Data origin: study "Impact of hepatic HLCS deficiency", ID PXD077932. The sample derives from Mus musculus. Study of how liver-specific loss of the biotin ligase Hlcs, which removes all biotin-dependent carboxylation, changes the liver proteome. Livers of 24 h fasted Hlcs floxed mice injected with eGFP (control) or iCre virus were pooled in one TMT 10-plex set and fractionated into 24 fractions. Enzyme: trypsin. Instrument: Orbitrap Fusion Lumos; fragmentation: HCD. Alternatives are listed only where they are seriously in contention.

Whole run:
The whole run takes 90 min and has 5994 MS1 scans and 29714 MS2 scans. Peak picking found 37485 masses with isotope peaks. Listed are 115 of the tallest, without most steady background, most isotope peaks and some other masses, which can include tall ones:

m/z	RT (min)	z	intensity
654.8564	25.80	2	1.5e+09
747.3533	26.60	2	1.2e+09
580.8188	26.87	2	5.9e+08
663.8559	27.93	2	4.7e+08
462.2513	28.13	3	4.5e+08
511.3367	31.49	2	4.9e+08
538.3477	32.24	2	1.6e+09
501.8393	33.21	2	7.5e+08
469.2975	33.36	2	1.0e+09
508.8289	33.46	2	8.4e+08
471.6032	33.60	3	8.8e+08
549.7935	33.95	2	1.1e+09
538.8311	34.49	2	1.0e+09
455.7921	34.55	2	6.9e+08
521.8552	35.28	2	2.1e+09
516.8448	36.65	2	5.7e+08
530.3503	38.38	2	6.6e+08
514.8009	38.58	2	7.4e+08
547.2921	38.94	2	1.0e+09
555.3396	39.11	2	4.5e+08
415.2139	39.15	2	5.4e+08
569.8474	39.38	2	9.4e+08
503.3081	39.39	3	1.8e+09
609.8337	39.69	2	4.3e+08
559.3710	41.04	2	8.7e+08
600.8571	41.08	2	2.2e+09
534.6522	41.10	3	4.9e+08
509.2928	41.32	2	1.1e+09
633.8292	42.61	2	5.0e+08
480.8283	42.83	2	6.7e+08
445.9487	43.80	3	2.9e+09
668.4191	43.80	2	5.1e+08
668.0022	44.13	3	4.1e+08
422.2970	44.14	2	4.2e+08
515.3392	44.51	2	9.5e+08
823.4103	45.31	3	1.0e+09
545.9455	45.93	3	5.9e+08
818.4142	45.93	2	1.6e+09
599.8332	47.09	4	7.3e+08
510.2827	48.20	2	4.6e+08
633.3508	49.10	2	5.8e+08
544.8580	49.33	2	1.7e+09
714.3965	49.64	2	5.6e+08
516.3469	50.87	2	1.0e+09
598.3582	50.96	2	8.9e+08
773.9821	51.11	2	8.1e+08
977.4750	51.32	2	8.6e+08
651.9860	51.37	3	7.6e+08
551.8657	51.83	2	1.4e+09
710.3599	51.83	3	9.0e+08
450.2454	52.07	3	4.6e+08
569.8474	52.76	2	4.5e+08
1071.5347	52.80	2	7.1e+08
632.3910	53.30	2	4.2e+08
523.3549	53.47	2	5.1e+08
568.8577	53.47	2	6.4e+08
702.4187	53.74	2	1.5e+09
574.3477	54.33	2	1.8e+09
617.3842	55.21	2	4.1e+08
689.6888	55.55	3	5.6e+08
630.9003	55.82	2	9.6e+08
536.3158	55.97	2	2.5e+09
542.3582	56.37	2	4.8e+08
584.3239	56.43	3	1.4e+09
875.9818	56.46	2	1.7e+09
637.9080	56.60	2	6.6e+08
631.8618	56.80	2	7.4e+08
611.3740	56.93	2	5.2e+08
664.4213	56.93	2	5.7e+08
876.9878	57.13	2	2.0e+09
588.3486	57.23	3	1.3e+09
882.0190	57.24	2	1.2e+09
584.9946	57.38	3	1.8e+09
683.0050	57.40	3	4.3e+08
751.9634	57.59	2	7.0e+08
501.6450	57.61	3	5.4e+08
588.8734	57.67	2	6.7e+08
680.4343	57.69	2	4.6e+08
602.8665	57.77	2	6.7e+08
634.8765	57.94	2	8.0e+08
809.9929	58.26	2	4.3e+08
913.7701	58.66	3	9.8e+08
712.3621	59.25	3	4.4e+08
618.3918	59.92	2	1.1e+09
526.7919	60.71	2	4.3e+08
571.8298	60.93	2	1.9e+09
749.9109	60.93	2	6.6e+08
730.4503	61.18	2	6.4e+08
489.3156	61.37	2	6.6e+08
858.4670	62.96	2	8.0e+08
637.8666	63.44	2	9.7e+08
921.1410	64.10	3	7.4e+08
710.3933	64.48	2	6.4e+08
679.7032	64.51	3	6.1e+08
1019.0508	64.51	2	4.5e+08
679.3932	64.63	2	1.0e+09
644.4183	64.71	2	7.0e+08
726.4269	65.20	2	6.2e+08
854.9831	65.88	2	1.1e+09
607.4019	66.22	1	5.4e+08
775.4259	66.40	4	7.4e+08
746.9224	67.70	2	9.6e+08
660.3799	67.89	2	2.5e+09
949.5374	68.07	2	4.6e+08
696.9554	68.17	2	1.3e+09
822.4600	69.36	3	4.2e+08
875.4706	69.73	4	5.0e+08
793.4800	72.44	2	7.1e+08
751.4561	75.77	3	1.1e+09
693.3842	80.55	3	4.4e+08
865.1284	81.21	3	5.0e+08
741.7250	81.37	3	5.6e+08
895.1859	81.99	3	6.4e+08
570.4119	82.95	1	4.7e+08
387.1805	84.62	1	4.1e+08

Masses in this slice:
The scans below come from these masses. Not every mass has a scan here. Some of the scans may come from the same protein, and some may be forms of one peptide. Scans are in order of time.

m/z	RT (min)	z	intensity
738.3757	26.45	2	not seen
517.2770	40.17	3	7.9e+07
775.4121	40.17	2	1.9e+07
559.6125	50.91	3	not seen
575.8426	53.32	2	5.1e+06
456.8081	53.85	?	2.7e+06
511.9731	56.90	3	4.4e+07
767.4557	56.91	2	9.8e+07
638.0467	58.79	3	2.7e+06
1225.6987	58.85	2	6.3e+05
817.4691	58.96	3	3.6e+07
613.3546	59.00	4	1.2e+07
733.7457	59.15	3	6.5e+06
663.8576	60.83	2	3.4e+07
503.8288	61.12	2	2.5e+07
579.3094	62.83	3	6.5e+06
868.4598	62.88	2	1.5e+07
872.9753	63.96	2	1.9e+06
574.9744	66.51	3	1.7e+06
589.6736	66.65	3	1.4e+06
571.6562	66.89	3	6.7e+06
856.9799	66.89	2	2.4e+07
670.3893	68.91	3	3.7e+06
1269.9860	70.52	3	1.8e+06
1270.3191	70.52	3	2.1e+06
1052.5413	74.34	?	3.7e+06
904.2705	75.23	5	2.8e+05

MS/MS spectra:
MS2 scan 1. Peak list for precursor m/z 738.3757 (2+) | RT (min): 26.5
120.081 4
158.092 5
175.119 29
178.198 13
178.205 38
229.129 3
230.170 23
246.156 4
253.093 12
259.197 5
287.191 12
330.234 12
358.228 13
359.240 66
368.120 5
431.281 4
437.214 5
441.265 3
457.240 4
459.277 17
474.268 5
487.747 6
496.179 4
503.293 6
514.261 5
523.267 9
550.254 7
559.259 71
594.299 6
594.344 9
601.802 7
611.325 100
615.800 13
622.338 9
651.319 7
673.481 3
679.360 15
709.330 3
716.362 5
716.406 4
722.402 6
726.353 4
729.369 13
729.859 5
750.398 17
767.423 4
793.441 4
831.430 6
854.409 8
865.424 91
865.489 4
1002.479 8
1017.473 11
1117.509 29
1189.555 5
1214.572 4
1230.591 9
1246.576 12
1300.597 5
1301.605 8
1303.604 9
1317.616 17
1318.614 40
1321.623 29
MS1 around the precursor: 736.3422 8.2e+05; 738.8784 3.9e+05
Top hit: [+229.1629]-GATYGADHDLAR
Conf.: 0.99
Peak labels: y1-NH3+ = 158.092 | y1+ = 175.119 | y2-NH3+ = 229.129 | cleaved tag = 230.170 | y2+ = 246.156 | internal DH = 253.093 | a1+ = 259.197 | b1+ = 287.191 | a2+ = 330.234 | b2+ = 358.228 | y3+ = 359.240 | internal DHD = 368.120 | a3+ = 431.281 | internal HDLA = 437.214 | b3-H2O+ = 441.265 | y4-NH3+ = 457.240 | b3+ = 459.277 | y4+ = 474.268 | b9-H2O++ = 550.254 | b9++ = 559.259 | y5-NH3+ = 594.299 | a4+ = 594.344 | y5+ = 611.325 | b10++ = 615.800 | b4+ = 622.338 | b11++ = 651.319 | b5+ = 679.360 | y6-NH3+ = 709.330 | a6+ = 722.402 | y6+ = 726.353 | prec-H2O++ = 729.369 | prec-NH3++ = 729.859 | b6+ = 750.398 | y8+ = 854.409 | b7+ = 865.424 | b8+ = 1002.479 | y9+ = 1017.473 | b9+ = 1117.509 | y11+ = 1189.555 | b10+ = 1230.591

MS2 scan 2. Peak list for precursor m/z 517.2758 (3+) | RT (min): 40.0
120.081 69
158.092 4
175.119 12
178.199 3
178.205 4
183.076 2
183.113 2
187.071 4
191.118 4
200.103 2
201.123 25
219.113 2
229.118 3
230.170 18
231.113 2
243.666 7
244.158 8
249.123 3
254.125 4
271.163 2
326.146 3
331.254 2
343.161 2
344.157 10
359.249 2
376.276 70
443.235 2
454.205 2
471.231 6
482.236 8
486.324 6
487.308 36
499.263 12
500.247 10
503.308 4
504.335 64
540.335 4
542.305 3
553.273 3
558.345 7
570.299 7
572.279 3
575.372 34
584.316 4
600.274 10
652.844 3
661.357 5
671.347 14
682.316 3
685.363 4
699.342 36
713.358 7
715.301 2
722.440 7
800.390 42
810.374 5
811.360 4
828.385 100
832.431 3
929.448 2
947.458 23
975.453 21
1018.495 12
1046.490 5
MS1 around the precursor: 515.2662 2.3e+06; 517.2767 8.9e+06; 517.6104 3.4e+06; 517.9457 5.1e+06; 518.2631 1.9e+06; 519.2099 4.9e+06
Top hit: DLNRAEEFAQK[+229.1629]
Conf.: 0.99
Peak labels: immonium F = 120.081 | internal FA-CO = 191.118 | internal AQ = 200.103 | a2+ = 201.123 | internal FA = 219.113 | b2+ = 229.118 | cleaved tag = 230.170 | y2-NH3++ = 244.158 | b3+ = 343.161 | y1-NH3+ = 359.249 | y1+ = 376.276 | internal NRAE = 471.231 | b4-NH3+ = 482.236 | y2-H2O+ = 486.324 | y2-NH3+ = 487.308 | b4+ = 499.263 | y2+ = 504.335 | a5+ = 542.305 | b5-NH3+ = 553.273 | y3-NH3+ = 558.345 | b5+ = 570.299 | y3+ = 575.372 | y9-NH3++ = 652.844 | y9++ = 661.357 | a6+ = 671.347 | b6-NH3+ = 682.316 | b6+ = 699.342 | y4+ = 722.440 | a7+ = 800.390 | b7-H2O+ = 810.374 | b7-NH3+ = 811.360 | b7+ = 828.385 | a8+ = 947.458 | b8+ = 975.453 | a9+ = 1018.495 | b9+ = 1046.490

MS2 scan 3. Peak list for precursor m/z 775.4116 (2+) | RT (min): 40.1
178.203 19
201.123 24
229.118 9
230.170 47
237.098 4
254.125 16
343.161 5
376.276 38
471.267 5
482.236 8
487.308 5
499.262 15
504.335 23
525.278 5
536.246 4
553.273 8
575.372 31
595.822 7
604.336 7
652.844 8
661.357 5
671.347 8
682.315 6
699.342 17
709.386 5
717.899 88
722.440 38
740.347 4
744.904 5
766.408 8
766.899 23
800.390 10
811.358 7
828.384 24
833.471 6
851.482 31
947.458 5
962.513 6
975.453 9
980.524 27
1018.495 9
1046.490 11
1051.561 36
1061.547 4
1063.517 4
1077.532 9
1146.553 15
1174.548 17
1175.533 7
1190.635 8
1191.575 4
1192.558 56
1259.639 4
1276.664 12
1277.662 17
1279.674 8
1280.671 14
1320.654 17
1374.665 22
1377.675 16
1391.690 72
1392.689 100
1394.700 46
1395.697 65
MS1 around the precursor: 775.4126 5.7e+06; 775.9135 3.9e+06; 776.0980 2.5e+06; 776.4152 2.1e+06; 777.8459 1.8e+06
The same neutral mass as scan 2, in a different charge state and at about the same time. The peaks in common include scan 2's b7+, b8+, b9+, y1+, y2+, y3+, y4+ and y9++.
Top hit: DLNRAEEFAQK[+229.1629]
Conf.: 0.99
Peak labels: a2+ = 201.123 | b2+ = 229.118 | cleaved tag = 230.170 | b3+ = 343.161 | y1+ = 376.276 | a4+ = 471.267 | b4-NH3+ = 482.236 | y2-NH3+ = 487.308 | b4+ = 499.262 | y2+ = 504.335 | b5-NH3+ = 553.273 | y3+ = 575.372 | y8-NH3++ = 595.822 | y8++ = 604.336 | y9-NH3++ = 652.844 | y9++ = 661.357 | a6+ = 671.347 | b6-NH3+ = 682.315 | b6+ = 699.342 | y10-NH3++ = 709.386 | y10++ = 717.899 | y4+ = 722.440 | prec-H2O++ = 766.408 | prec-NH3++ = 766.899 | a7+ = 800.390 | b7-NH3+ = 811.358 | b7+ = 828.384 | y5-H2O+ = 833.471 | y5+ = 851.482 | a8+ = 947.458 | y6-H2O+ = 962.513 | b8+ = 975.453 | y6+ = 980.524 | a9+ = 1018.495 | b9+ = 1046.490 | y7+ = 1051.561 | a10+ = 1146.553 | b10+ = 1174.548 | y8-NH3+ = 1190.635

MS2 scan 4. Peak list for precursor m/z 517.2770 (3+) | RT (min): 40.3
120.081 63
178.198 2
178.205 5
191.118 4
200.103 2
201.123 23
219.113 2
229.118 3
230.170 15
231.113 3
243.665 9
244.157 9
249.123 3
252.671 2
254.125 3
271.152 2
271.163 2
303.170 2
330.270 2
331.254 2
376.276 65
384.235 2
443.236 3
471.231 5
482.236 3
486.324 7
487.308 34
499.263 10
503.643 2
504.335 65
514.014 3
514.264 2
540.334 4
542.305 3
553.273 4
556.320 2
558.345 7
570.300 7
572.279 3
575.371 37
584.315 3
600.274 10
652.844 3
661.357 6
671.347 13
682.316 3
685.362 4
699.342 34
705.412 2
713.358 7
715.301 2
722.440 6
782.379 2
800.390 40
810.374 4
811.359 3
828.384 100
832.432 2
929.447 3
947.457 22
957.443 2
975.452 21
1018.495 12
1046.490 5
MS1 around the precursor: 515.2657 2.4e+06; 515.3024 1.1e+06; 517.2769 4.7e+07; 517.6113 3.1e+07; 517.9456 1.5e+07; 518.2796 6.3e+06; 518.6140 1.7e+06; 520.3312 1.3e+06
The same neutral mass as scan 3, in a different charge state and at about the same time. Shared peaks include that scan's b7+, b8+, b9+, y1+, y2+, y3+, y4+ and y9++.
Top hit: DLNRAEEFAQK[+229.1629]
Conf.: 0.99
Peak labels: immonium F = 120.081 | internal FA-CO = 191.118 | internal AQ = 200.103 | a2+ = 201.123 | internal FA = 219.113 | b2+ = 229.118 | cleaved tag = 230.170 | y2-NH3++ = 244.157 | y2++ = 252.671 | internal NR = 271.152 | y1+ = 376.276 | internal LNR = 384.235 | internal NRAE = 471.231 | b4-NH3+ = 482.236 | y2-H2O+ = 486.324 | y2-NH3+ = 487.308 | b4+ = 499.263 | y2+ = 504.335 | a5+ = 542.305 | b5-NH3+ = 553.273 | y3-NH3+ = 558.345 | b5+ = 570.300 | y3+ = 575.371 | y9-NH3++ = 652.844 | y9++ = 661.357 | a6+ = 671.347 | b6-NH3+ = 682.316 | b6+ = 699.342 | y4-NH3+ = 705.412 | y4+ = 722.440 | a7+ = 800.390 | b7-H2O+ = 810.374 | b7-NH3+ = 811.359 | b7+ = 828.384 | a8+ = 947.457 | b8-H2O+ = 957.443 | b8+ = 975.452 | a9+ = 1018.495 | b9+ = 1046.490

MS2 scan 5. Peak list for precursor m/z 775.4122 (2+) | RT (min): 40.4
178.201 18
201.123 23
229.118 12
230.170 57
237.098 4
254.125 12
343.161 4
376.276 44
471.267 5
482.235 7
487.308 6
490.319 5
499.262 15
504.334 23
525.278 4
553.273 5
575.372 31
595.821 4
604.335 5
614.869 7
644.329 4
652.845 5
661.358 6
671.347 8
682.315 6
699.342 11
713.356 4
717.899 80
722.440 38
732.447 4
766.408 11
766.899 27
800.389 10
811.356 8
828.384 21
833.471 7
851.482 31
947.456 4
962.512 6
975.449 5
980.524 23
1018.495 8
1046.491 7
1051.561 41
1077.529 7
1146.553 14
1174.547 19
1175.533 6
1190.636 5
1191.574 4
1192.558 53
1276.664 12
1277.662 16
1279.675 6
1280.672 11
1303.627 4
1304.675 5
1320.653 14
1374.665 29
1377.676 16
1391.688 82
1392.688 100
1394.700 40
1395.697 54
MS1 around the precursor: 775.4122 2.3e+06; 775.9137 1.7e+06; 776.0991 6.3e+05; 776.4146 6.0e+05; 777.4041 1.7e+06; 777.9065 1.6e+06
The same neutral mass as scan 4, in a different charge state and at about the same time. Recurring here: scan 4's b7+, b8+, b9+, y1+, y2+, y3+, y4+ and y9++.
Top hit: DLNRAEEFAQK[+229.1629]
Conf.: 0.99
Peak labels: a2+ = 201.123 | b2+ = 229.118 | cleaved tag = 230.170 | b3+ = 343.161 | y1+ = 376.276 | a4+ = 471.267 | b4-NH3+ = 482.235 | y2-NH3+ = 487.308 | b4+ = 499.262 | y2+ = 504.334 | b5-NH3+ = 553.273 | y3+ = 575.372 | y8-NH3++ = 595.821 | y8++ = 604.335 | y9-NH3++ = 652.845 | y9++ = 661.358 | a6+ = 671.347 | b6-NH3+ = 682.315 | b6+ = 699.342 | y10++ = 717.899 | y4+ = 722.440 | prec-H2O++ = 766.408 | prec-NH3++ = 766.899 | a7+ = 800.389 | b7-NH3+ = 811.356 | b7+ = 828.384 | y5-H2O+ = 833.471 | y5+ = 851.482 | a8+ = 947.456 | y6-H2O+ = 962.512 | b8+ = 975.449 | y6+ = 980.524 | a9+ = 1018.495 | b9+ = 1046.491 | y7+ = 1051.561 | a10+ = 1146.553 | b10+ = 1174.547 | y8-NH3+ = 1190.636 | y9-NH3+ = 1304.675

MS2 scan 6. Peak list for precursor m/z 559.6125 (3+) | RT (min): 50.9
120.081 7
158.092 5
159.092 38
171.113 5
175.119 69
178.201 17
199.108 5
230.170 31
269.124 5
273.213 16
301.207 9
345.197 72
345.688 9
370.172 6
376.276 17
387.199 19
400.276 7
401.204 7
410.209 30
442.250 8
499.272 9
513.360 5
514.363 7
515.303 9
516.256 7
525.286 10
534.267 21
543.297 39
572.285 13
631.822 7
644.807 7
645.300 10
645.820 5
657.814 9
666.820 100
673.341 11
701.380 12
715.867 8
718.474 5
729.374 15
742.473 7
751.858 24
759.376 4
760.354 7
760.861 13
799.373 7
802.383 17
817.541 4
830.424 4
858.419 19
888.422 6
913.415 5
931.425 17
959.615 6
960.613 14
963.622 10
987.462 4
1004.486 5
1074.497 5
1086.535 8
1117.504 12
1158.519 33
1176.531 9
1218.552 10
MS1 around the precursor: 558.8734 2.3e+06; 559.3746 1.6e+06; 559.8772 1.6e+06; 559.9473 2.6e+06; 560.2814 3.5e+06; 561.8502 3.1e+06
Top hit: [+229.1629]-DPTWEERFPDR
Conf.: 0.99
Peak labels: immonium F = 120.081 | y1-NH3+ = 158.092 | immonium W = 159.092 | internal PT-CO = 171.113 | y1+ = 175.119 | internal PT = 199.108 | cleaved tag = 230.170 | b1+ = 345.197 | y5++ = 345.688 | y3-NH3+ = 370.172 | y3+ = 387.199 | y6-H2O++ = 401.204 | y6++ = 410.209 | b2+ = 442.250 | a3+ = 515.303 | y4-H2O+ = 516.256 | b3-H2O+ = 525.286 | y4+ = 534.267 | b3+ = 543.297 | b7++ = 572.285 | b8++ = 645.820 | y10-H2O++ = 657.814 | y10++ = 666.820 | y5-NH3+ = 673.341 | a4+ = 701.380 | b4+ = 729.374 | b10++ = 751.858 | internal PTWEER = 799.373 | y6-NH3+ = 802.383 | a5+ = 830.424 | b5+ = 858.419 | y7-NH3+ = 931.425 | b6+ = 987.462 | y8-NH3+ = 1117.504 | y9-NH3+ = 1218.552

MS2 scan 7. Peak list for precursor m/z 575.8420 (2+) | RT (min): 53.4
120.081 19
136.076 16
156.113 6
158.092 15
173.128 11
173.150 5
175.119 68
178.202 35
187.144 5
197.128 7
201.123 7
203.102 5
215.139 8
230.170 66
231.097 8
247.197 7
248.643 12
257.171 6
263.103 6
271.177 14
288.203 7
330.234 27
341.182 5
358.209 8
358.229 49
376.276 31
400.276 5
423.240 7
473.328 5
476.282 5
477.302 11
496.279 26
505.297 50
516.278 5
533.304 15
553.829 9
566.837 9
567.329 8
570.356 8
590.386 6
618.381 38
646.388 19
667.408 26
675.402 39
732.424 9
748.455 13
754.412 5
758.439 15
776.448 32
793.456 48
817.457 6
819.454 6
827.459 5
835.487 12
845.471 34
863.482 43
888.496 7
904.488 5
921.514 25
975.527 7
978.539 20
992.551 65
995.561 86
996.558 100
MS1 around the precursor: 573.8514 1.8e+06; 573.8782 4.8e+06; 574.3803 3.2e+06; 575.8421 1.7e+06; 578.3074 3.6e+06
Top hit: [+229.1629]-QFLGTSLR
Conf.: 0.99
Peak labels: immonium F = 120.081 | y1-NH3+ = 158.092 | internal SL-CO = 173.128 | y1+ = 175.119 | internal SL = 201.123 | cleaved tag = 230.170 | y2-NH3+ = 271.177 | y2+ = 288.203 | a1+ = 330.234 | y3-NH3+ = 358.209 | b1+ = 358.229 | y4+ = 476.282 | a2+ = 477.302 | b2+ = 505.297 | y5-NH3+ = 516.278 | y5+ = 533.304 | prec-H2O++ = 566.837 | prec-NH3++ = 567.329 | a3+ = 590.386 | b3+ = 618.381 | y6+ = 646.388 | b4+ = 675.402 | a5+ = 748.455 | b5-H2O+ = 758.439 | b5+ = 776.448 | y7+ = 793.456 | a6+ = 835.487 | b6-H2O+ = 845.471 | b6+ = 863.482

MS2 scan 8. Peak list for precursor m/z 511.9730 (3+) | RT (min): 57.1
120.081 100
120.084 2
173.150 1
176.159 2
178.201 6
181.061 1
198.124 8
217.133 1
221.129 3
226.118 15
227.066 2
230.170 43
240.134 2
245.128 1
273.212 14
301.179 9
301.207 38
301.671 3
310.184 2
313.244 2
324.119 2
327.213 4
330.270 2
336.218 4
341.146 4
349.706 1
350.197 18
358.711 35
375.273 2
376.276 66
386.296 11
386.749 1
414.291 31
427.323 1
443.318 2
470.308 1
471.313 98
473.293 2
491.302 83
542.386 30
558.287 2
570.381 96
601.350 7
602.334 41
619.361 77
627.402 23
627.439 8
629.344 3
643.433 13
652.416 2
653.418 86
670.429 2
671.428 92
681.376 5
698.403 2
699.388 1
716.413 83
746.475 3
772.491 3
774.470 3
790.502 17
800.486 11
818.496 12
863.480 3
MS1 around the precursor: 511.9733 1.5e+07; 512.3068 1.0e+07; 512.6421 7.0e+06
Top hit: [+229.1629]-AIGVTFPQDK[+229.1629]
Conf.: 0.99
Peak labels: immonium F = 120.081 | internal PQ-CO = 198.124 | internal FP-CO = 217.133 | internal PQ = 226.118 | cleaved tag = 230.170 | internal FP = 245.128 | a1+ = 273.212 | y3-H2O++ = 301.179 | b1+ = 301.207 | y3-NH3++ = 301.671 | y3++ = 310.184 | internal PQD = 341.146 | y4-H2O++ = 349.706 | y4-NH3++ = 350.197 | y4++ = 358.711 | y1+ = 376.276 | a2+ = 386.296 | b2+ = 414.291 | a3+ = 443.318 | b3+ = 471.313 | y2-H2O+ = 473.293 | y2+ = 491.302 | a4+ = 542.386 | b4+ = 570.381 | y3-H2O+ = 601.350 | y3-NH3+ = 602.334 | y3+ = 619.361 | a5+ = 643.433 | b5-H2O+ = 653.418 | b5+ = 671.428 | y4-H2O+ = 698.403 | y4-NH3+ = 699.388 | y4+ = 716.413 | a6+ = 790.502 | b6-H2O+ = 800.486 | b6+ = 818.496 | y5+ = 863.480

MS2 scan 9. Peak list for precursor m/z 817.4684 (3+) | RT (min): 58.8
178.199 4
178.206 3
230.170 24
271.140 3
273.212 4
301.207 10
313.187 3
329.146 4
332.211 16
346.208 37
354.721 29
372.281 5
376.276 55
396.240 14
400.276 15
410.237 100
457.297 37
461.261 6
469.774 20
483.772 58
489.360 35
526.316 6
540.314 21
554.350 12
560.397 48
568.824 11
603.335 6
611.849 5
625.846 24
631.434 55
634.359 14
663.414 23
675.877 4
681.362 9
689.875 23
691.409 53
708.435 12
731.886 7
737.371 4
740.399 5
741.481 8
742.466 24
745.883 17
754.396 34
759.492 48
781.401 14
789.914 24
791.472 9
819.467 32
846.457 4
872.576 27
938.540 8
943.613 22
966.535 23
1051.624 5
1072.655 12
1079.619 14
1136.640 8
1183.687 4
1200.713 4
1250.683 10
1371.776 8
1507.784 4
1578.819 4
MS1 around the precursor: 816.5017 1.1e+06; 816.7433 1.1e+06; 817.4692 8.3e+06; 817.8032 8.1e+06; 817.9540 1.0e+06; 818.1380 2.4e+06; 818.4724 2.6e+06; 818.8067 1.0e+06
Top hit: [+229.1629]-AVGPHQFLGNQEAIQAAIK[+229.1629]
Conf.: 0.99
Peak labels: cleaved tag = 230.170 | internal QAA = 271.140 | a1+ = 273.212 | b1+ = 301.207 | internal AIQ = 313.187 | internal QEA = 329.146 | b5++ = 346.208 | a2+ = 372.281 | y1+ = 376.276 | b2+ = 400.276 | b6++ = 410.237 | b3+ = 457.297 | b7++ = 483.772 | y2+ = 489.360 | b8++ = 540.314 | b4+ = 554.350 | y3+ = 560.397 | b9++ = 568.824 | b10++ = 625.846 | y4+ = 631.434 | a5+ = 663.414 | b11-NH3++ = 681.362 | b11++ = 689.875 | b5+ = 691.409 | y5-NH3+ = 742.466 | b12-NH3++ = 745.883 | b12++ = 754.396 | y5+ = 759.492 | b13-NH3++ = 781.401 | b13++ = 789.914 | a6+ = 791.472 | b6+ = 819.467 | b14++ = 846.457 | y6+ = 872.576 | a7+ = 938.540 | y7+ = 943.613 | b7+ = 966.535 | a8+ = 1051.624 | y8+ = 1072.655 | b8+ = 1079.619 | b9+ = 1136.640 | y9-NH3+ = 1183.687 | y9+ = 1200.713 | b10+ = 1250.683 | y11+ = 1371.776 | b12+ = 1507.784 | b13+ = 1578.819

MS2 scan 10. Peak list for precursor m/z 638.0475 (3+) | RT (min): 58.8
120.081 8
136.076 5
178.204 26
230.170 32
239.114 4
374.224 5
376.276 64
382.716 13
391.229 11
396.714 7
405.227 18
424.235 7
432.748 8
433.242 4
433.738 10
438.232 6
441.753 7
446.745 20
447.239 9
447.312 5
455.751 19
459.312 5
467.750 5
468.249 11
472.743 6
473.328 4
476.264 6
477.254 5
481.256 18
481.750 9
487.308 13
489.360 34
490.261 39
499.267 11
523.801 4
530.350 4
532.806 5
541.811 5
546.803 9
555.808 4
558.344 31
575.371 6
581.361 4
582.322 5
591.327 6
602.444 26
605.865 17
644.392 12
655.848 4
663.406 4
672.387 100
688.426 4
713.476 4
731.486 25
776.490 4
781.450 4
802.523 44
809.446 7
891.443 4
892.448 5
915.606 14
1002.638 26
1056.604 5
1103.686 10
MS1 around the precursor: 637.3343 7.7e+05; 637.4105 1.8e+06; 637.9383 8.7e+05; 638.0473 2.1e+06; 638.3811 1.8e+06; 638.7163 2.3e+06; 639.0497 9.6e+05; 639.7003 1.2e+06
Top hit: [+229.1629]-GSLANHTSIAELIK[+229.1629]
Conf.: 0.99
Peak labels: cleaved tag = 230.170 | internal HT = 239.114 | b2+ = 374.224 | y1+ = 376.276 | b6-NH3++ = 396.714 | b6++ = 405.227 | b7-H2O++ = 446.745 | b7-NH3++ = 447.239 | b7++ = 455.751 | a3+ = 459.312 | b3+ = 487.308 | y2+ = 489.360 | b8-H2O++ = 490.261 | b8++ = 499.267 | a4+ = 530.350 | b9-H2O++ = 546.803 | b9++ = 555.808 | b4+ = 558.344 | b10-H2O++ = 582.322 | b10++ = 591.327 | y3+ = 602.444 | a5+ = 644.392 | b11++ = 655.848 | b5+ = 672.387 | y4-H2O+ = 713.476 | y4+ = 731.486 | a6+ = 781.450 | y5+ = 802.523 | b6+ = 809.446 | y6+ = 915.606 | y7+ = 1002.638 | y8+ = 1103.686

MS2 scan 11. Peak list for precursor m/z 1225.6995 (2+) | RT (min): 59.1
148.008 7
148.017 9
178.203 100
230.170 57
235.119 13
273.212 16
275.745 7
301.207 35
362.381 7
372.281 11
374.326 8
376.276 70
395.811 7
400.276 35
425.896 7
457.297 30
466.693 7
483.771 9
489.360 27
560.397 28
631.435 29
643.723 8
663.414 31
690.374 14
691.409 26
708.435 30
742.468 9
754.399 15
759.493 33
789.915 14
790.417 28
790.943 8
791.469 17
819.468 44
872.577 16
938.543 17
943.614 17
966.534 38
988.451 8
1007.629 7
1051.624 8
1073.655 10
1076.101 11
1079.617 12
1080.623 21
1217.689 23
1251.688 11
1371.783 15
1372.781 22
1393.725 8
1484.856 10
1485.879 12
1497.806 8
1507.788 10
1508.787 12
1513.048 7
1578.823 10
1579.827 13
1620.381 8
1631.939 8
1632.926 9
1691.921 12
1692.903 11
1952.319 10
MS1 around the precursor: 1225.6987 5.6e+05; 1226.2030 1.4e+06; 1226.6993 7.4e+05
Same neutral mass as scan 9, at another charge and at about the same time. Shared peaks include that scan's y1+, y2+, y3+, y4+, y5+, y6+, y7+ and y11+.
Top hit: [+229.1629]-AVGPHQFLGNQEAIQAAIK[+229.1629]
Conf.: 0.99
Peak labels: cleaved tag = 230.170 | internal PH = 235.119 | a1+ = 273.212 | b1+ = 301.207 | a2+ = 372.281 | y1+ = 376.276 | b2+ = 400.276 | b3+ = 457.297 | y2+ = 489.360 | y3+ = 560.397 | y4+ = 631.435 | a5+ = 663.414 | b5+ = 691.409 | y5-NH3+ = 742.468 | b12++ = 754.399 | y5+ = 759.493 | b13++ = 789.915 | a6+ = 791.469 | b6+ = 819.468 | y6+ = 872.577 | a7+ = 938.543 | y7+ = 943.614 | b7+ = 966.534 | a8+ = 1051.624 | b8+ = 1079.617 | y11+ = 1371.783 | y11+ isotope = 1372.781 | y12+ = 1484.856 | b12+ = 1507.788 | b12+ isotope = 1508.787 | b13+ = 1578.823 | b13+ isotope = 1579.827 | y13+ = 1631.939 | b14+ = 1691.921

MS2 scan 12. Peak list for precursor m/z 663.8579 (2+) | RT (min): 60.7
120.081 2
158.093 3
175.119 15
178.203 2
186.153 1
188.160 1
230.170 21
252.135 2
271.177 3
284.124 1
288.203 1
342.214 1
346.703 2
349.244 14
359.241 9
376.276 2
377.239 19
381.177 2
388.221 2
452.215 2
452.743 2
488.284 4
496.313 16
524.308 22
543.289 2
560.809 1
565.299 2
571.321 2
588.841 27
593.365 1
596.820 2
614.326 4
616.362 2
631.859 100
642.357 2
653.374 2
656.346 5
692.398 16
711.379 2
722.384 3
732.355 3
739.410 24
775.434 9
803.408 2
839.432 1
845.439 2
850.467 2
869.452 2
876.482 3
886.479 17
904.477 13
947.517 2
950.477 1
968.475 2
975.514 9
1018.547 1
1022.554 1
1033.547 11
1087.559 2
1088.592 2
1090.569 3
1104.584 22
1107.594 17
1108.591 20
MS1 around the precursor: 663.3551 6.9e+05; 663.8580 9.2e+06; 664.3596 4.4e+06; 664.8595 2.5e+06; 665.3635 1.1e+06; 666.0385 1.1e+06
Top hit: [+229.1629]-FFPAM[+15.9949]EALR
Conf.: 0.99
Peak labels: immonium F = 120.081 | y1-NH3+ = 158.093 | y1+ = 175.119 | cleaved tag = 230.170 | y2-NH3+ = 271.177 | y2+ = 288.203 | y3-NH3+ = 342.214 | a1+ = 349.244 | y3+ = 359.241 | b1+ = 377.239 | y4+ = 488.284 | a2+ = 496.313 | b2+ = 524.308 | y5-CH4SO+ = 571.321 | a3+ = 593.365 | prec-CH4SO++ = 631.859 | y6-CH4SO+ = 642.357 | b4+ = 692.398 | y7-CH4SO+ = 739.410 | b5-CH4SO+ = 775.434 | y7+ = 803.408 | b5+ = 839.432 | y8-CH4SO+ = 886.479 | b6-CH4SO+ = 904.477 | y8+ = 950.477 | b6+ = 968.475 | b7-CH4SO+ = 975.514 | b8-CH4SO+ = 1088.592

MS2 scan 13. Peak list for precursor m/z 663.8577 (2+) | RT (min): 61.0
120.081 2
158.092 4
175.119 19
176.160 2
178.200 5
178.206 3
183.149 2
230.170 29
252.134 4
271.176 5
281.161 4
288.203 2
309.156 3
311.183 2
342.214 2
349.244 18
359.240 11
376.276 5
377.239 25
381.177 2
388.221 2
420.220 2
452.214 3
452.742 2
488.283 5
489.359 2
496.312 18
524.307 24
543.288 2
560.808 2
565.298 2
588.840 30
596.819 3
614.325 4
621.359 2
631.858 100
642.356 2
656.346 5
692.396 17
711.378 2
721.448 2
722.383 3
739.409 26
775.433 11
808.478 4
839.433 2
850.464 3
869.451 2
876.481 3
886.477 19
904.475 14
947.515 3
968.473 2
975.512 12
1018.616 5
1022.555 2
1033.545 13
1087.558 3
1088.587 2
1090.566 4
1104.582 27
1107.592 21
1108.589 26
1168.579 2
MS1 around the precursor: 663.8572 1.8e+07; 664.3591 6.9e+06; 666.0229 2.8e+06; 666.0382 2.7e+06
Same precursor as scan 12 and at about the same time. Recurring here: that scan's b2+, b4+, b5+, b6+, y1+, y2+, y3+ and y4+.
Top hit: [+229.1629]-FFPAM[+15.9949]EALR
Conf.: 0.99
Peak labels: immonium F = 120.081 | y1-NH3+ = 158.092 | y1+ = 175.119 | cleaved tag = 230.170 | y2-NH3+ = 271.176 | y2+ = 288.203 | y5-H2O++ = 309.156 | y3-NH3+ = 342.214 | a1+ = 349.244 | y3+ = 359.240 | b1+ = 377.239 | y4+ = 488.283 | a2+ = 496.312 | b2+ = 524.307 | b3+ = 621.359 | prec-CH4SO++ = 631.858 | y6-CH4SO+ = 642.356 | b4+ = 692.396 | y7-CH4SO+ = 739.409 | b5-CH4SO+ = 775.433 | b5+ = 839.433 | y8-CH4SO+ = 886.477 | b6-CH4SO+ = 904.475 | b6+ = 968.473 | b7-CH4SO+ = 975.512

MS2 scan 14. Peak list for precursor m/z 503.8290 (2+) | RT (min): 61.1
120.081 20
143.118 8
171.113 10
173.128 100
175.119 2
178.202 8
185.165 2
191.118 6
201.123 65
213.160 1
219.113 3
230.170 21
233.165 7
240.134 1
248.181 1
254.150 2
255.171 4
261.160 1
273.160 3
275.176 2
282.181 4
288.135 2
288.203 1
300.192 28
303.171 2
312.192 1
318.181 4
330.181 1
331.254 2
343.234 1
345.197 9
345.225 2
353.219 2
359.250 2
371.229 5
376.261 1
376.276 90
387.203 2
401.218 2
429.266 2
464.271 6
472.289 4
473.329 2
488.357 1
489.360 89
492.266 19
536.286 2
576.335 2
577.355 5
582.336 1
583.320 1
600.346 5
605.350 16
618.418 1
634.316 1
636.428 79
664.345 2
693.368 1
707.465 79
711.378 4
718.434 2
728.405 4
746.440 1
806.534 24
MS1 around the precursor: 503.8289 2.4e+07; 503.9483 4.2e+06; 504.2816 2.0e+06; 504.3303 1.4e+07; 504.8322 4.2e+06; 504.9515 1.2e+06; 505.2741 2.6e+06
Top hit: SIVAFLK[+229.1629]
Conf.: 0.98
Peak labels: immonium F = 120.081 | internal VA-CO = 143.118 | internal VA = 171.113 | a2+ = 173.128 | internal IV-CO = 185.165 | internal AF-CO = 191.118 | b2+ = 201.123 | internal IV = 213.160 | internal AF = 219.113 | cleaved tag = 230.170 | internal FL-CO = 233.165 | internal FL = 261.160 | b3-H2O+ = 282.181 | b3+ = 300.192 | internal VAF = 318.181 | a4+ = 343.234 | b4-H2O+ = 353.219 | y1-NH3+ = 359.250 | b4+ = 371.229 | y1+ = 376.276 | y2+ = 489.360 | y3-H2O+ = 618.418 | y3+ = 636.428 | y4+ = 707.465 | y5+ = 806.534

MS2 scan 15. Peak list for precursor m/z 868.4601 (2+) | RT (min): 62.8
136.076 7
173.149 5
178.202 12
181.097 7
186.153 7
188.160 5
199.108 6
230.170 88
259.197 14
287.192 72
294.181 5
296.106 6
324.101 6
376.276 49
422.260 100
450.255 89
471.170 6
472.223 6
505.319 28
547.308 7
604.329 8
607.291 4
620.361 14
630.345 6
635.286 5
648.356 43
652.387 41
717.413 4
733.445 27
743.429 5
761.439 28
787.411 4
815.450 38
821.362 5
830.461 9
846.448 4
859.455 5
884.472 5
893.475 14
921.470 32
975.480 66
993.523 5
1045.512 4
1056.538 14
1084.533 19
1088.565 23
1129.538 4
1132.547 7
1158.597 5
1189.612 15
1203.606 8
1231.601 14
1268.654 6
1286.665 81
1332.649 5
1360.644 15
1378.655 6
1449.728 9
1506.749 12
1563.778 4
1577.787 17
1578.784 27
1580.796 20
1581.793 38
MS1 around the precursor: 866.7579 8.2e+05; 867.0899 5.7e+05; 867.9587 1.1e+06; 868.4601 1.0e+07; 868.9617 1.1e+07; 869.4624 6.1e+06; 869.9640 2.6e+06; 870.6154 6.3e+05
Top hit: [+229.1629]-GYPTIC[+57.0215]YFEK[+229.1629]
Conf.: 0.99
Peak labels: immonium Y = 136.076 | internal PT-H2O = 181.097 | internal PT = 199.108 | cleaved tag = 230.170 | a1+ = 259.197 | b1+ = 287.192 | internal C[+57.0215]Y-CO = 296.106 | internal C[+57.0215]Y = 324.101 | y1+ = 376.276 | a2+ = 422.260 | b2+ = 450.255 | internal C[+57.0215]YF = 471.170 | internal PTIC[+57.0215] = 472.223 | y2+ = 505.319 | b3+ = 547.308 | a4+ = 620.361 | b4-H2O+ = 630.345 | internal PTIC[+57.0215]Y = 635.286 | b4+ = 648.356 | y3+ = 652.387 | a5+ = 733.445 | b5-H2O+ = 743.429 | b5+ = 761.439 | y4+ = 815.450 | prec-H2O++ = 859.455 | a6+ = 893.475 | b6+ = 921.470 | y5+ = 975.480 | a7+ = 1056.538 | b7+ = 1084.533 | y6+ = 1088.565 | y7+ = 1189.612 | a8+ = 1203.606 | b8+ = 1231.601 | y8-H2O+ = 1268.654 | y8+ = 1286.665 | a9+ = 1332.649 | b9+ = 1360.644 | y9+ = 1449.728

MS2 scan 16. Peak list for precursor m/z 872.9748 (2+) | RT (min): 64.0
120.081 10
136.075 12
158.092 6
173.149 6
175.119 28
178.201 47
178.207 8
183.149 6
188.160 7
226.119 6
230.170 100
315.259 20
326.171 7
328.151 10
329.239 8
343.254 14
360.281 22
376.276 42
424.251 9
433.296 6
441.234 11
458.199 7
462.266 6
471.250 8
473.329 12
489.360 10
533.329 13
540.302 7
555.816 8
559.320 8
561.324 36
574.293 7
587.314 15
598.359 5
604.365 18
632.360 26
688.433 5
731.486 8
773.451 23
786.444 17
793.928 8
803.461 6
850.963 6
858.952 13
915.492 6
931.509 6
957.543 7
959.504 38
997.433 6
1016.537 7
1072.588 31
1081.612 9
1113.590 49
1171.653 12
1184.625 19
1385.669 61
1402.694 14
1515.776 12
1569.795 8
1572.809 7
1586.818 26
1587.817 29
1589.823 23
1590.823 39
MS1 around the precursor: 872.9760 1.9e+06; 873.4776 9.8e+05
Top hit: [+229.1629]-LW[+31.9898]APTELVVNGER
Conf.: 0.90
Peak labels: y1-NH3+ = 158.092 | y1+ = 175.119 | cleaved tag = 230.170 | a1+ = 315.259 | internal PTE = 328.151 | b1+ = 343.254 | internal PTEL = 441.234 | y4-NH3+ = 458.199 | a2+ = 533.329 | internal PTELV = 540.302 | b2+ = 561.324 | y5+ = 574.293 | a3+ = 604.365 | b3+ = 632.360 | y7+ = 786.444 | y8+ = 915.492 | a6+ = 931.509 | b6+ = 959.504 | y9+ = 1016.537 | b7+ = 1072.588 | y10+ = 1113.590 | b8+ = 1171.653 | y11+ = 1184.625 | y12-NH3+ = 1385.669 | y12+ = 1402.694

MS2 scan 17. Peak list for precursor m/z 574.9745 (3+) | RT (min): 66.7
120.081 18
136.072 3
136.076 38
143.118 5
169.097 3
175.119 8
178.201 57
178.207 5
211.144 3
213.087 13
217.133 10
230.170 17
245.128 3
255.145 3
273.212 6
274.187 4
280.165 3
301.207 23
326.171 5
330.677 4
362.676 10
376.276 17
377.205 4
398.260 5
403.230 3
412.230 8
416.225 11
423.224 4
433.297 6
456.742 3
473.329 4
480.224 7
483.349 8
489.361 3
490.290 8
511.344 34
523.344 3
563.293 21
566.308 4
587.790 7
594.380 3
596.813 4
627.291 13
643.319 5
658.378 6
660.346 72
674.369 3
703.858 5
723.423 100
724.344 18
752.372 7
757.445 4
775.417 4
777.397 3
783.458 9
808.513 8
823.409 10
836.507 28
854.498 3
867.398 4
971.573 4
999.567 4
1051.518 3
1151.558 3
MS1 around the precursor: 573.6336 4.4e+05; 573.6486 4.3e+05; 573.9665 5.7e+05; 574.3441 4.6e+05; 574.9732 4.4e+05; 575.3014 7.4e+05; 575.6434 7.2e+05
Top hit: [+229.1629]-M[+15.9949]IPAVVDGEFFPR
Conf.: 0.90
Peak labels: immonium F = 120.081 | y1+ = 175.119 | cleaved tag = 230.170 | y2-NH3+ = 255.145 | b1+ = 377.205 | b2+ = 490.290 | b3-CH4SO+ = 523.344 | y4+ = 566.308 | b4-CH4SO+ = 594.380 | b4+ = 658.378 | y6+ = 752.372 | b5+ = 757.445 | y7+ = 867.398

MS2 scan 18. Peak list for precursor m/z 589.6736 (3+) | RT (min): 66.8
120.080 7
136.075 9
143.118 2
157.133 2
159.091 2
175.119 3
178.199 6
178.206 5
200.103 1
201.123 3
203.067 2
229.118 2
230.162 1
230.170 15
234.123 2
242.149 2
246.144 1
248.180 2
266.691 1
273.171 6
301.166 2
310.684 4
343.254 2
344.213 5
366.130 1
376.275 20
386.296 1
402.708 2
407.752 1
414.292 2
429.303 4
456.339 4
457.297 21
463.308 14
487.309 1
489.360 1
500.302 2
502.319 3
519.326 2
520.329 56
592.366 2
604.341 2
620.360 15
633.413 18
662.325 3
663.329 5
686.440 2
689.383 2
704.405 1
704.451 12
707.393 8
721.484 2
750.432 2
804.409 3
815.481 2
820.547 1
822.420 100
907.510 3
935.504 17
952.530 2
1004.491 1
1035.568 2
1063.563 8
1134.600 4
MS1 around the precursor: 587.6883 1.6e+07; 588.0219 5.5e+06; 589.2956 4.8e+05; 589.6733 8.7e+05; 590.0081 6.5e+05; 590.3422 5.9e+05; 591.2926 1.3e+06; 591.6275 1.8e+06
Top hit: [+229.1629]-NLYSDLQALGSK[+229.1629]
Conf.: 0.99
Peak labels: immonium Y = 136.075 | internal QA = 200.103 | internal DL-CO = 201.123 | internal SD = 203.067 | internal DL = 229.118 | cleaved tag = 230.170 | internal LQ = 242.149 | b1+ = 344.213 | internal YSD = 366.130 | y1+ = 376.275 | y6-H2O++ = 407.752 | a2+ = 429.303 | b2+ = 457.297 | y2+ = 463.308 | y3-H2O+ = 502.319 | y3+ = 520.329 | a3+ = 592.366 | b3+ = 620.360 | y4+ = 633.413 | y5-H2O+ = 686.440 | b4-H2O+ = 689.383 | y5+ = 704.451 | b4+ = 707.393 | b5-H2O+ = 804.409 | y6-NH3+ = 815.481 | b5+ = 822.420 | a6+ = 907.510 | b6+ = 935.504 | a7+ = 1035.568 | b7+ = 1063.563 | b8+ = 1134.600

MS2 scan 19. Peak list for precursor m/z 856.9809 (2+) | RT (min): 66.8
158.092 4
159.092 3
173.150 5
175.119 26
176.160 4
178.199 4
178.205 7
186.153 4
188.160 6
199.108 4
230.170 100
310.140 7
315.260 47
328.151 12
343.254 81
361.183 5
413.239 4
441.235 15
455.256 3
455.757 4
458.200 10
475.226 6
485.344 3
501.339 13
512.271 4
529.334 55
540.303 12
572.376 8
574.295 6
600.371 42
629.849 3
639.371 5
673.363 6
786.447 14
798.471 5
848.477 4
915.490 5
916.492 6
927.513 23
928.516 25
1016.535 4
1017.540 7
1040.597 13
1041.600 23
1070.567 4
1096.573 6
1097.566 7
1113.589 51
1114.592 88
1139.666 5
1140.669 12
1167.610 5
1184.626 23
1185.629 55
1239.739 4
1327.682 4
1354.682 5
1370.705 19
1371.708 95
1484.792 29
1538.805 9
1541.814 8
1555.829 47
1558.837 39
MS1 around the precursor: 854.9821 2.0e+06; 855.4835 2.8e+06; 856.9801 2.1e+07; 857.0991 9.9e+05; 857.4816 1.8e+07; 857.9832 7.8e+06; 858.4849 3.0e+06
Compared with scan 16, this peptide measures about 31.99 Da lighter. Shared peaks include that scan's b1+, y1+, y5+, y7+, y8+, y9+, y10+ and y11+. Moved by the same mass: that scan's b2+ to 529.334, b3+ to 600.371, b6+ to 927.513, b7+ to 1040.597, b8+ to 1139.666.
Top hit: [+229.1629]-LWAPTELVVNGER
Conf.: 0.99
Peak labels: y1-NH3+ = 158.092 | immonium W = 159.092 | y1+ = 175.119 | internal PT = 199.108 | cleaved tag = 230.170 | internal PTE-H2O = 310.140 | a1+ = 315.260 | internal PTE = 328.151 | b1+ = 343.254 | y3+ = 361.183 | internal PTEL = 441.235 | y4-NH3+ = 458.200 | y4+ = 475.226 | a2+ = 501.339 | b2+ = 529.334 | internal PTELV = 540.303 | a3+ = 572.376 | y5+ = 574.295 | b3+ = 600.371 | internal PTELVV = 639.371 | y6+ = 673.363 | y7+ = 786.447 | b5+ = 798.471 | y8+ = 915.490 | y8+ isotope = 916.492 | b6+ = 927.513 | b6+ isotope = 928.516 | y9+ = 1016.535 | b7+ = 1040.597 | y10-NH3+ = 1096.573 | y10+ = 1113.589 | b8+ = 1139.666 | y11-NH3+ = 1167.610 | y11+ = 1184.626 | y12+ = 1370.705

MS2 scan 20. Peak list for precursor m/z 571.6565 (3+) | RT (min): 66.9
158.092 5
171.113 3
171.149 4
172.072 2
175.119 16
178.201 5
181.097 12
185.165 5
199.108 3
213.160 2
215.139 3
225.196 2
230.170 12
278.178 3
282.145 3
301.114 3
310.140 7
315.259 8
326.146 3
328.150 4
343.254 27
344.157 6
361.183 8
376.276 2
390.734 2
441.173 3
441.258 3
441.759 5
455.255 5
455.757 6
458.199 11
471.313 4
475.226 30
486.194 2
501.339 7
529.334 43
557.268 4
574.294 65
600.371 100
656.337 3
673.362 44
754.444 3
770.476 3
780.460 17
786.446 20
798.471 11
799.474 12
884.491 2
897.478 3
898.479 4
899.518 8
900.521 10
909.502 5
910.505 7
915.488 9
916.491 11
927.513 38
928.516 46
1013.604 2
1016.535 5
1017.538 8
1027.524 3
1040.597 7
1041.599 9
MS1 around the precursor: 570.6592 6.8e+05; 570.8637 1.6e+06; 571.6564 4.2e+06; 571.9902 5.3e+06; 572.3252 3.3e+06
Same neutral mass as scan 19, in a different charge state and at about the same time. The peaks in common include scan 19's y1+, y3+, y4+, y5+, y6+, y7+, y8+ and y9+.
Top hit: [+229.1629]-LWAPTELVVNGER
Conf.: 0.99
Peak labels: y1-NH3+ = 158.092 | internal PT-CO = 171.113 | internal NG = 172.072 | y1+ = 175.119 | y3++ = 181.097 | internal LV-CO = 185.165 | internal PT = 199.108 | internal LV = 213.160 | cleaved tag = 230.170 | internal NGE = 301.114 | internal PTE-H2O = 310.140 | a1+ = 315.259 | internal PTE = 328.150 | b1+ = 343.254 | y3-NH3+ = 344.157 | y3+ = 361.183 | y4-NH3+ = 458.199 | y4+ = 475.226 | a2+ = 501.339 | b2+ = 529.334 | y5-NH3+ = 557.268 | y5+ = 574.294 | b3+ = 600.371 | y6-NH3+ = 656.337 | y6+ = 673.362 | a5+ = 770.476 | b5-H2O+ = 780.460 | y7+ = 786.446 | b5+ = 798.471 | y8-H2O+ = 897.478 | a6+ = 899.518 | b6-H2O+ = 909.502 | y8+ = 915.488 | b6+ = 927.513 | y9+ = 1016.535 | b7+ = 1040.597

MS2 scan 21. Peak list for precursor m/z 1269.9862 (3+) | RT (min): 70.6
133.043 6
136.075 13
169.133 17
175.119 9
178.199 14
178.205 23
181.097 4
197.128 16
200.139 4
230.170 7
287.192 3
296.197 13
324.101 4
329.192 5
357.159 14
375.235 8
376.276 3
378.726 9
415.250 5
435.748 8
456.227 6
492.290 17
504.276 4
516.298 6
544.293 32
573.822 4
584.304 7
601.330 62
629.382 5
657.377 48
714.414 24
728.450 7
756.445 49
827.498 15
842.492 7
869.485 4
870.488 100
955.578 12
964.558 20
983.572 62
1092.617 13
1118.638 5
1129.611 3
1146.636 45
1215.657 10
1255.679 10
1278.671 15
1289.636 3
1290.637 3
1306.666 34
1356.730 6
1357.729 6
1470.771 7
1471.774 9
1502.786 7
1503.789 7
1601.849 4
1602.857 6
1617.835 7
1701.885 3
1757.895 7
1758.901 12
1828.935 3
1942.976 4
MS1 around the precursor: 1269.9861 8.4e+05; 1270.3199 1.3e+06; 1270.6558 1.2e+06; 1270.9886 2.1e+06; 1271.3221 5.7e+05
Top hit: [+229.1629]-GQELVNIYC[+57.0215]PVVISNAGM[+15.9949]FNTYQHLLPETVR
Conf.: 0.99
Peak labels: immonium C(cam) = 133.043 | immonium Y = 136.075 | internal PV-CO = 169.133 | y1+ = 175.119 | internal PV = 197.128 | cleaved tag = 230.170 | b1+ = 287.192 | internal PVV = 296.197 | internal YC[+57.0215] = 324.101 | internal C[+57.0215]PV = 357.159 | y3+ = 375.235 | b2+ = 415.250 | internal C[+57.0215]PVV = 456.227 | internal QHLL = 492.290 | y4+ = 504.276 | a3+ = 516.298 | b3+ = 544.293 | y5-NH3+ = 584.304 | y5+ = 601.330 | a4+ = 629.382 | b4+ = 657.377 | y6+ = 714.414 | a5+ = 728.450 | b5+ = 756.445 | y7+ = 827.498 | a6+ = 842.492 | b6+ = 870.488 | a7+ = 955.578 | y8+ = 964.558 | b7+ = 983.572 | y9+ = 1092.617 | a8+ = 1118.638 | b8-NH3+ = 1129.611 | b8+ = 1146.636 | y10+ = 1255.679 | a9+ = 1278.671 | b9-NH3+ = 1289.636 | b9-NH3+ isotope = 1290.637 | b9+ = 1306.666 | y11+ = 1356.730 | y11+ isotope = 1357.729 | y12+ = 1470.771 | y12+ isotope = 1471.774 | b11+ = 1502.786 | b11+ isotope = 1503.789 | b12+ = 1601.849 | b12+ isotope = 1602.857 | y13+ = 1617.835 | y15-CH4SO+ = 1757.895 | y15-CH4SO+ isotope = 1758.901 | y16-CH4SO+ = 1828.935 | y17-CH4SO+ = 1942.976

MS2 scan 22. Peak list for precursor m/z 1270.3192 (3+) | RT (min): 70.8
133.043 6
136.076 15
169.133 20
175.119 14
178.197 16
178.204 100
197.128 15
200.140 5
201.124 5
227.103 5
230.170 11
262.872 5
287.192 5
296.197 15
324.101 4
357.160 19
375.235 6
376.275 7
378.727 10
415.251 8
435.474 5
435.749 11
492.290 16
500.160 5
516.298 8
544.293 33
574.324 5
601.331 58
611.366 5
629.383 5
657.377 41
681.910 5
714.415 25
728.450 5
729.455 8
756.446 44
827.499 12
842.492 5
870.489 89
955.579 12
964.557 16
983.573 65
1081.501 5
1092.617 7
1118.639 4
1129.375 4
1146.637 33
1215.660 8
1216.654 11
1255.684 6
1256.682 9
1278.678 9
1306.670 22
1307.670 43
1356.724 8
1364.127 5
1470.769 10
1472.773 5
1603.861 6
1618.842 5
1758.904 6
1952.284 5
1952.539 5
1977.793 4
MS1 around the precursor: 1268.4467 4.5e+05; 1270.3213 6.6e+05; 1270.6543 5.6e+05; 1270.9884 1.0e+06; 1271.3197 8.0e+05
Top hit: [+229.1629]-GQELVNIYC[+57.0215]PVVISNAGM[+15.9949]FNTYQHLLPETVR isolated at M+1
Conf.: 0.95
Peak labels: immonium C(cam) = 133.043 | immonium Y = 136.076 | internal PV-CO = 169.133 | y1+ = 175.119 | internal PV = 197.128 | internal IS = 201.124 | internal PE = 227.103 | cleaved tag = 230.170 | b1+ = 287.192 | internal PVV = 296.197 | internal YC[+57.0215] = 324.101 | internal C[+57.0215]PV = 357.160 | y3+ = 375.235 | b2+ = 415.251 | internal QHLL = 492.290 | a3+ = 516.298 | b3+ = 544.293 | y5+ = 601.331 | a4+ = 629.383 | b4+ = 657.377 | y6+ = 714.415 | a5+ = 728.450 | a5+ isotope = 729.455 | b5+ = 756.446 | y7+ = 827.499 | a6+ = 842.492 | b6+ = 870.489 | a7+ = 955.579 | y8+ = 964.557 | b7+ = 983.573 | y9+ = 1092.617 | a8+ = 1118.639 | b8+ = 1146.637 | y10+ = 1255.684 | y10+ isotope = 1256.682 | a9+ = 1278.678 | b9+ = 1306.670 | b9+ isotope = 1307.670 | y11+ = 1356.724 | y12+ = 1470.769

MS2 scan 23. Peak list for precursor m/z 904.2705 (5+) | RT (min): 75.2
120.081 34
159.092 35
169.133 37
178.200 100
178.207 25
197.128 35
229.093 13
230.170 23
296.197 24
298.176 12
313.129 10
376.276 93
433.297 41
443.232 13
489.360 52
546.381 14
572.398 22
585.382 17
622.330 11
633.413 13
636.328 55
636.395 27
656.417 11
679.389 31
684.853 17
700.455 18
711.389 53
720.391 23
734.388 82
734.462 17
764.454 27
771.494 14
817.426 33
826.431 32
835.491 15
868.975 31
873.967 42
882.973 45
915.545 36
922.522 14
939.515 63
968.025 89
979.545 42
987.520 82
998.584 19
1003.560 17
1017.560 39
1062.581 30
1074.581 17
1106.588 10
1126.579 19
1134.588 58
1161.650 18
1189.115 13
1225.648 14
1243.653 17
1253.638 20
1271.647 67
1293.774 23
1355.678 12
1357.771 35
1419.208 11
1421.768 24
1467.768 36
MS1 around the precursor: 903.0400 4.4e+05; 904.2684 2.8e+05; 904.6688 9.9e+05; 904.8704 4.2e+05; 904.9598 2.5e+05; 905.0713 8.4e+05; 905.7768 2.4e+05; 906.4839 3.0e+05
Top hit: [+229.1629]-ELLASEDFHPVPSIIGVNNDEFGWSIPVVM[+15.9949]GSAQM[+15.9949]IK[+229.1629]
Conf.: 0.99
Peak labels: immonium F = 120.081 | immonium W = 159.092 | internal PV-CO = 169.133 | internal PV = 197.128 | internal NN = 229.093 | cleaved tag = 230.170 | internal PVV = 296.197 | internal PSI = 298.176 | y1+ = 376.276 | internal PVVM[+15.9949] = 443.232 | y2+ = 489.360 | y3-CH4SO+ = 572.398 | b3+ = 585.382 | b9++ = 636.328 | y3+ = 636.395 | b4+ = 656.417 | y11-CH4SO++ = 679.389 | b10++ = 684.853 | y4-CH4SO+ = 700.455 | y11++ = 711.389 | b11++ = 734.388 | y4+ = 764.454 | y5-CH4SO+ = 771.494 | b13-H2O++ = 817.426 | b13++ = 826.431 | y5+ = 835.491 | b14-H2O++ = 873.967 | b14++ = 882.973 | y7-CH4SO+ = 915.545 | y6+ = 922.522 | b15++ = 939.515 | b16++ = 968.025 | y7+ = 979.545 | b7+ = 987.520 | b17++ = 1017.560 | y8-CH4SO+ = 1062.581 | b18++ = 1074.581 | a8+ = 1106.588 | y8+ = 1126.579 | b8+ = 1134.588 | y9-CH4SO+ = 1161.650 | b20++ = 1189.115 | y9+ = 1225.648 | a9+ = 1243.653 | b21++ = 1253.638 | b9+ = 1271.647 | b23++ = 1355.678 | y11-CH4SO+ = 1357.771 | y11+ = 1421.768 | b11+ = 1467.768

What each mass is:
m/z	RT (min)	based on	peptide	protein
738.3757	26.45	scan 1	[+229.1629]-GATYGADHDLAR	Retsat
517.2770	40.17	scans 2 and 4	DLNRAEEFAQK[+229.1629]	Dhdh
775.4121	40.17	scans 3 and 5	DLNRAEEFAQK[+229.1629]	Dhdh
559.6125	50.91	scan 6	[+229.1629]-DPTWEERFPDR	Retsat
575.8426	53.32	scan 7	[+229.1629]-QFLGTSLR	Galns
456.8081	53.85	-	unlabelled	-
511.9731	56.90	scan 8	[+229.1629]-AIGVTFPQDK[+229.1629]	Dhdh
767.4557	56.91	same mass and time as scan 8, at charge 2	[+229.1629]-AIGVTFPQDK[+229.1629]	Dhdh
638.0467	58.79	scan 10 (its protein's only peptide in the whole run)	[+229.1629]-GSLANHTSIAELIK[+229.1629]	Vps33a (rests on one peptide)
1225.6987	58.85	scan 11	[+229.1629]-AVGPHQFLGNQEAIQAAIK[+229.1629]	Bpgm
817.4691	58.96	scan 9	[+229.1629]-AVGPHQFLGNQEAIQAAIK[+229.1629]	Bpgm
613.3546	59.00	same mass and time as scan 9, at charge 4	[+229.1629]-AVGPHQFLGNQEAIQAAIK[+229.1629]	Bpgm
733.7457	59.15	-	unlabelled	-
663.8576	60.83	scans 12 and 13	[+229.1629]-FFPAM[+15.9949]EALR	Dhdh
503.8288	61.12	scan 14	SIVAFLK[+229.1629]	Pdia5
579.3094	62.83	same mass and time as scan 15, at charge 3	[+229.1629]-GYPTIC[+57.0215]YFEK[+229.1629]	Pdia5
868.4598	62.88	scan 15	[+229.1629]-GYPTIC[+57.0215]YFEK[+229.1629]	Pdia5
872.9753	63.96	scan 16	[+229.1629]-LW[+31.9898]APTELVVNGER	Dhdh
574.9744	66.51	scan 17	[+229.1629]-M[+15.9949]IPAVVDGEFFPR	Ces2c
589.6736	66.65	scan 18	[+229.1629]-NLYSDLQALGSK[+229.1629]	Retsat
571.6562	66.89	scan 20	[+229.1629]-LWAPTELVVNGER	Dhdh
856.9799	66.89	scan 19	[+229.1629]-LWAPTELVVNGER	Dhdh
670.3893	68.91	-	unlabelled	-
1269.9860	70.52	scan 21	[+229.1629]-GQELVNIYC[+57.0215]PVVISNAGM[+15.9949]FNTYQHLLPETVR	Retsat
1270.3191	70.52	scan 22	[+229.1629]-GQELVNIYC[+57.0215]PVVISNAGM[+15.9949]FNTYQHLLPETVR isolated at M+1	Retsat
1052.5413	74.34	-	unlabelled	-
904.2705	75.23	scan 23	[+229.1629]-ELLASEDFHPVPSIIGVNNDEFGWSIPVVM[+15.9949]GSAQM[+15.9949]IK[+229.1629]	Ces2c

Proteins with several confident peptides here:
- Scans 1, 6, 18, 21 and 22: 4 peptides of All-trans-retinol 13,14-reductase (Retsat, Q64FW2). These scans cover residues 338-368, 446-456, 531-542 and 590-601 of its 609 residues.
- Scans 2, 3, 4, 5, 8, 12, 13, 16, 19 and 20: 4 peptides of Trans-1,2-dihydrobenzene-1,2-diol dehydrogenase (Dhdh, Q9DBB8). These scans cover residues 38-48, 128-136, 252-264 and 323-332 of its 333 residues.
- Scans 14 and 15: 2 peptides of Protein disulfide-isomerase A5 (Pdia5, Q921X9). These scans cover residues 128-134 and 224-233 of its 517 residues.
- Scans 17 and 23: 2 peptides of Acylcarnitine hydrolase (Ces2c, Q91WG0). These scans cover residues 311-323 and 327-363 of its 561 residues.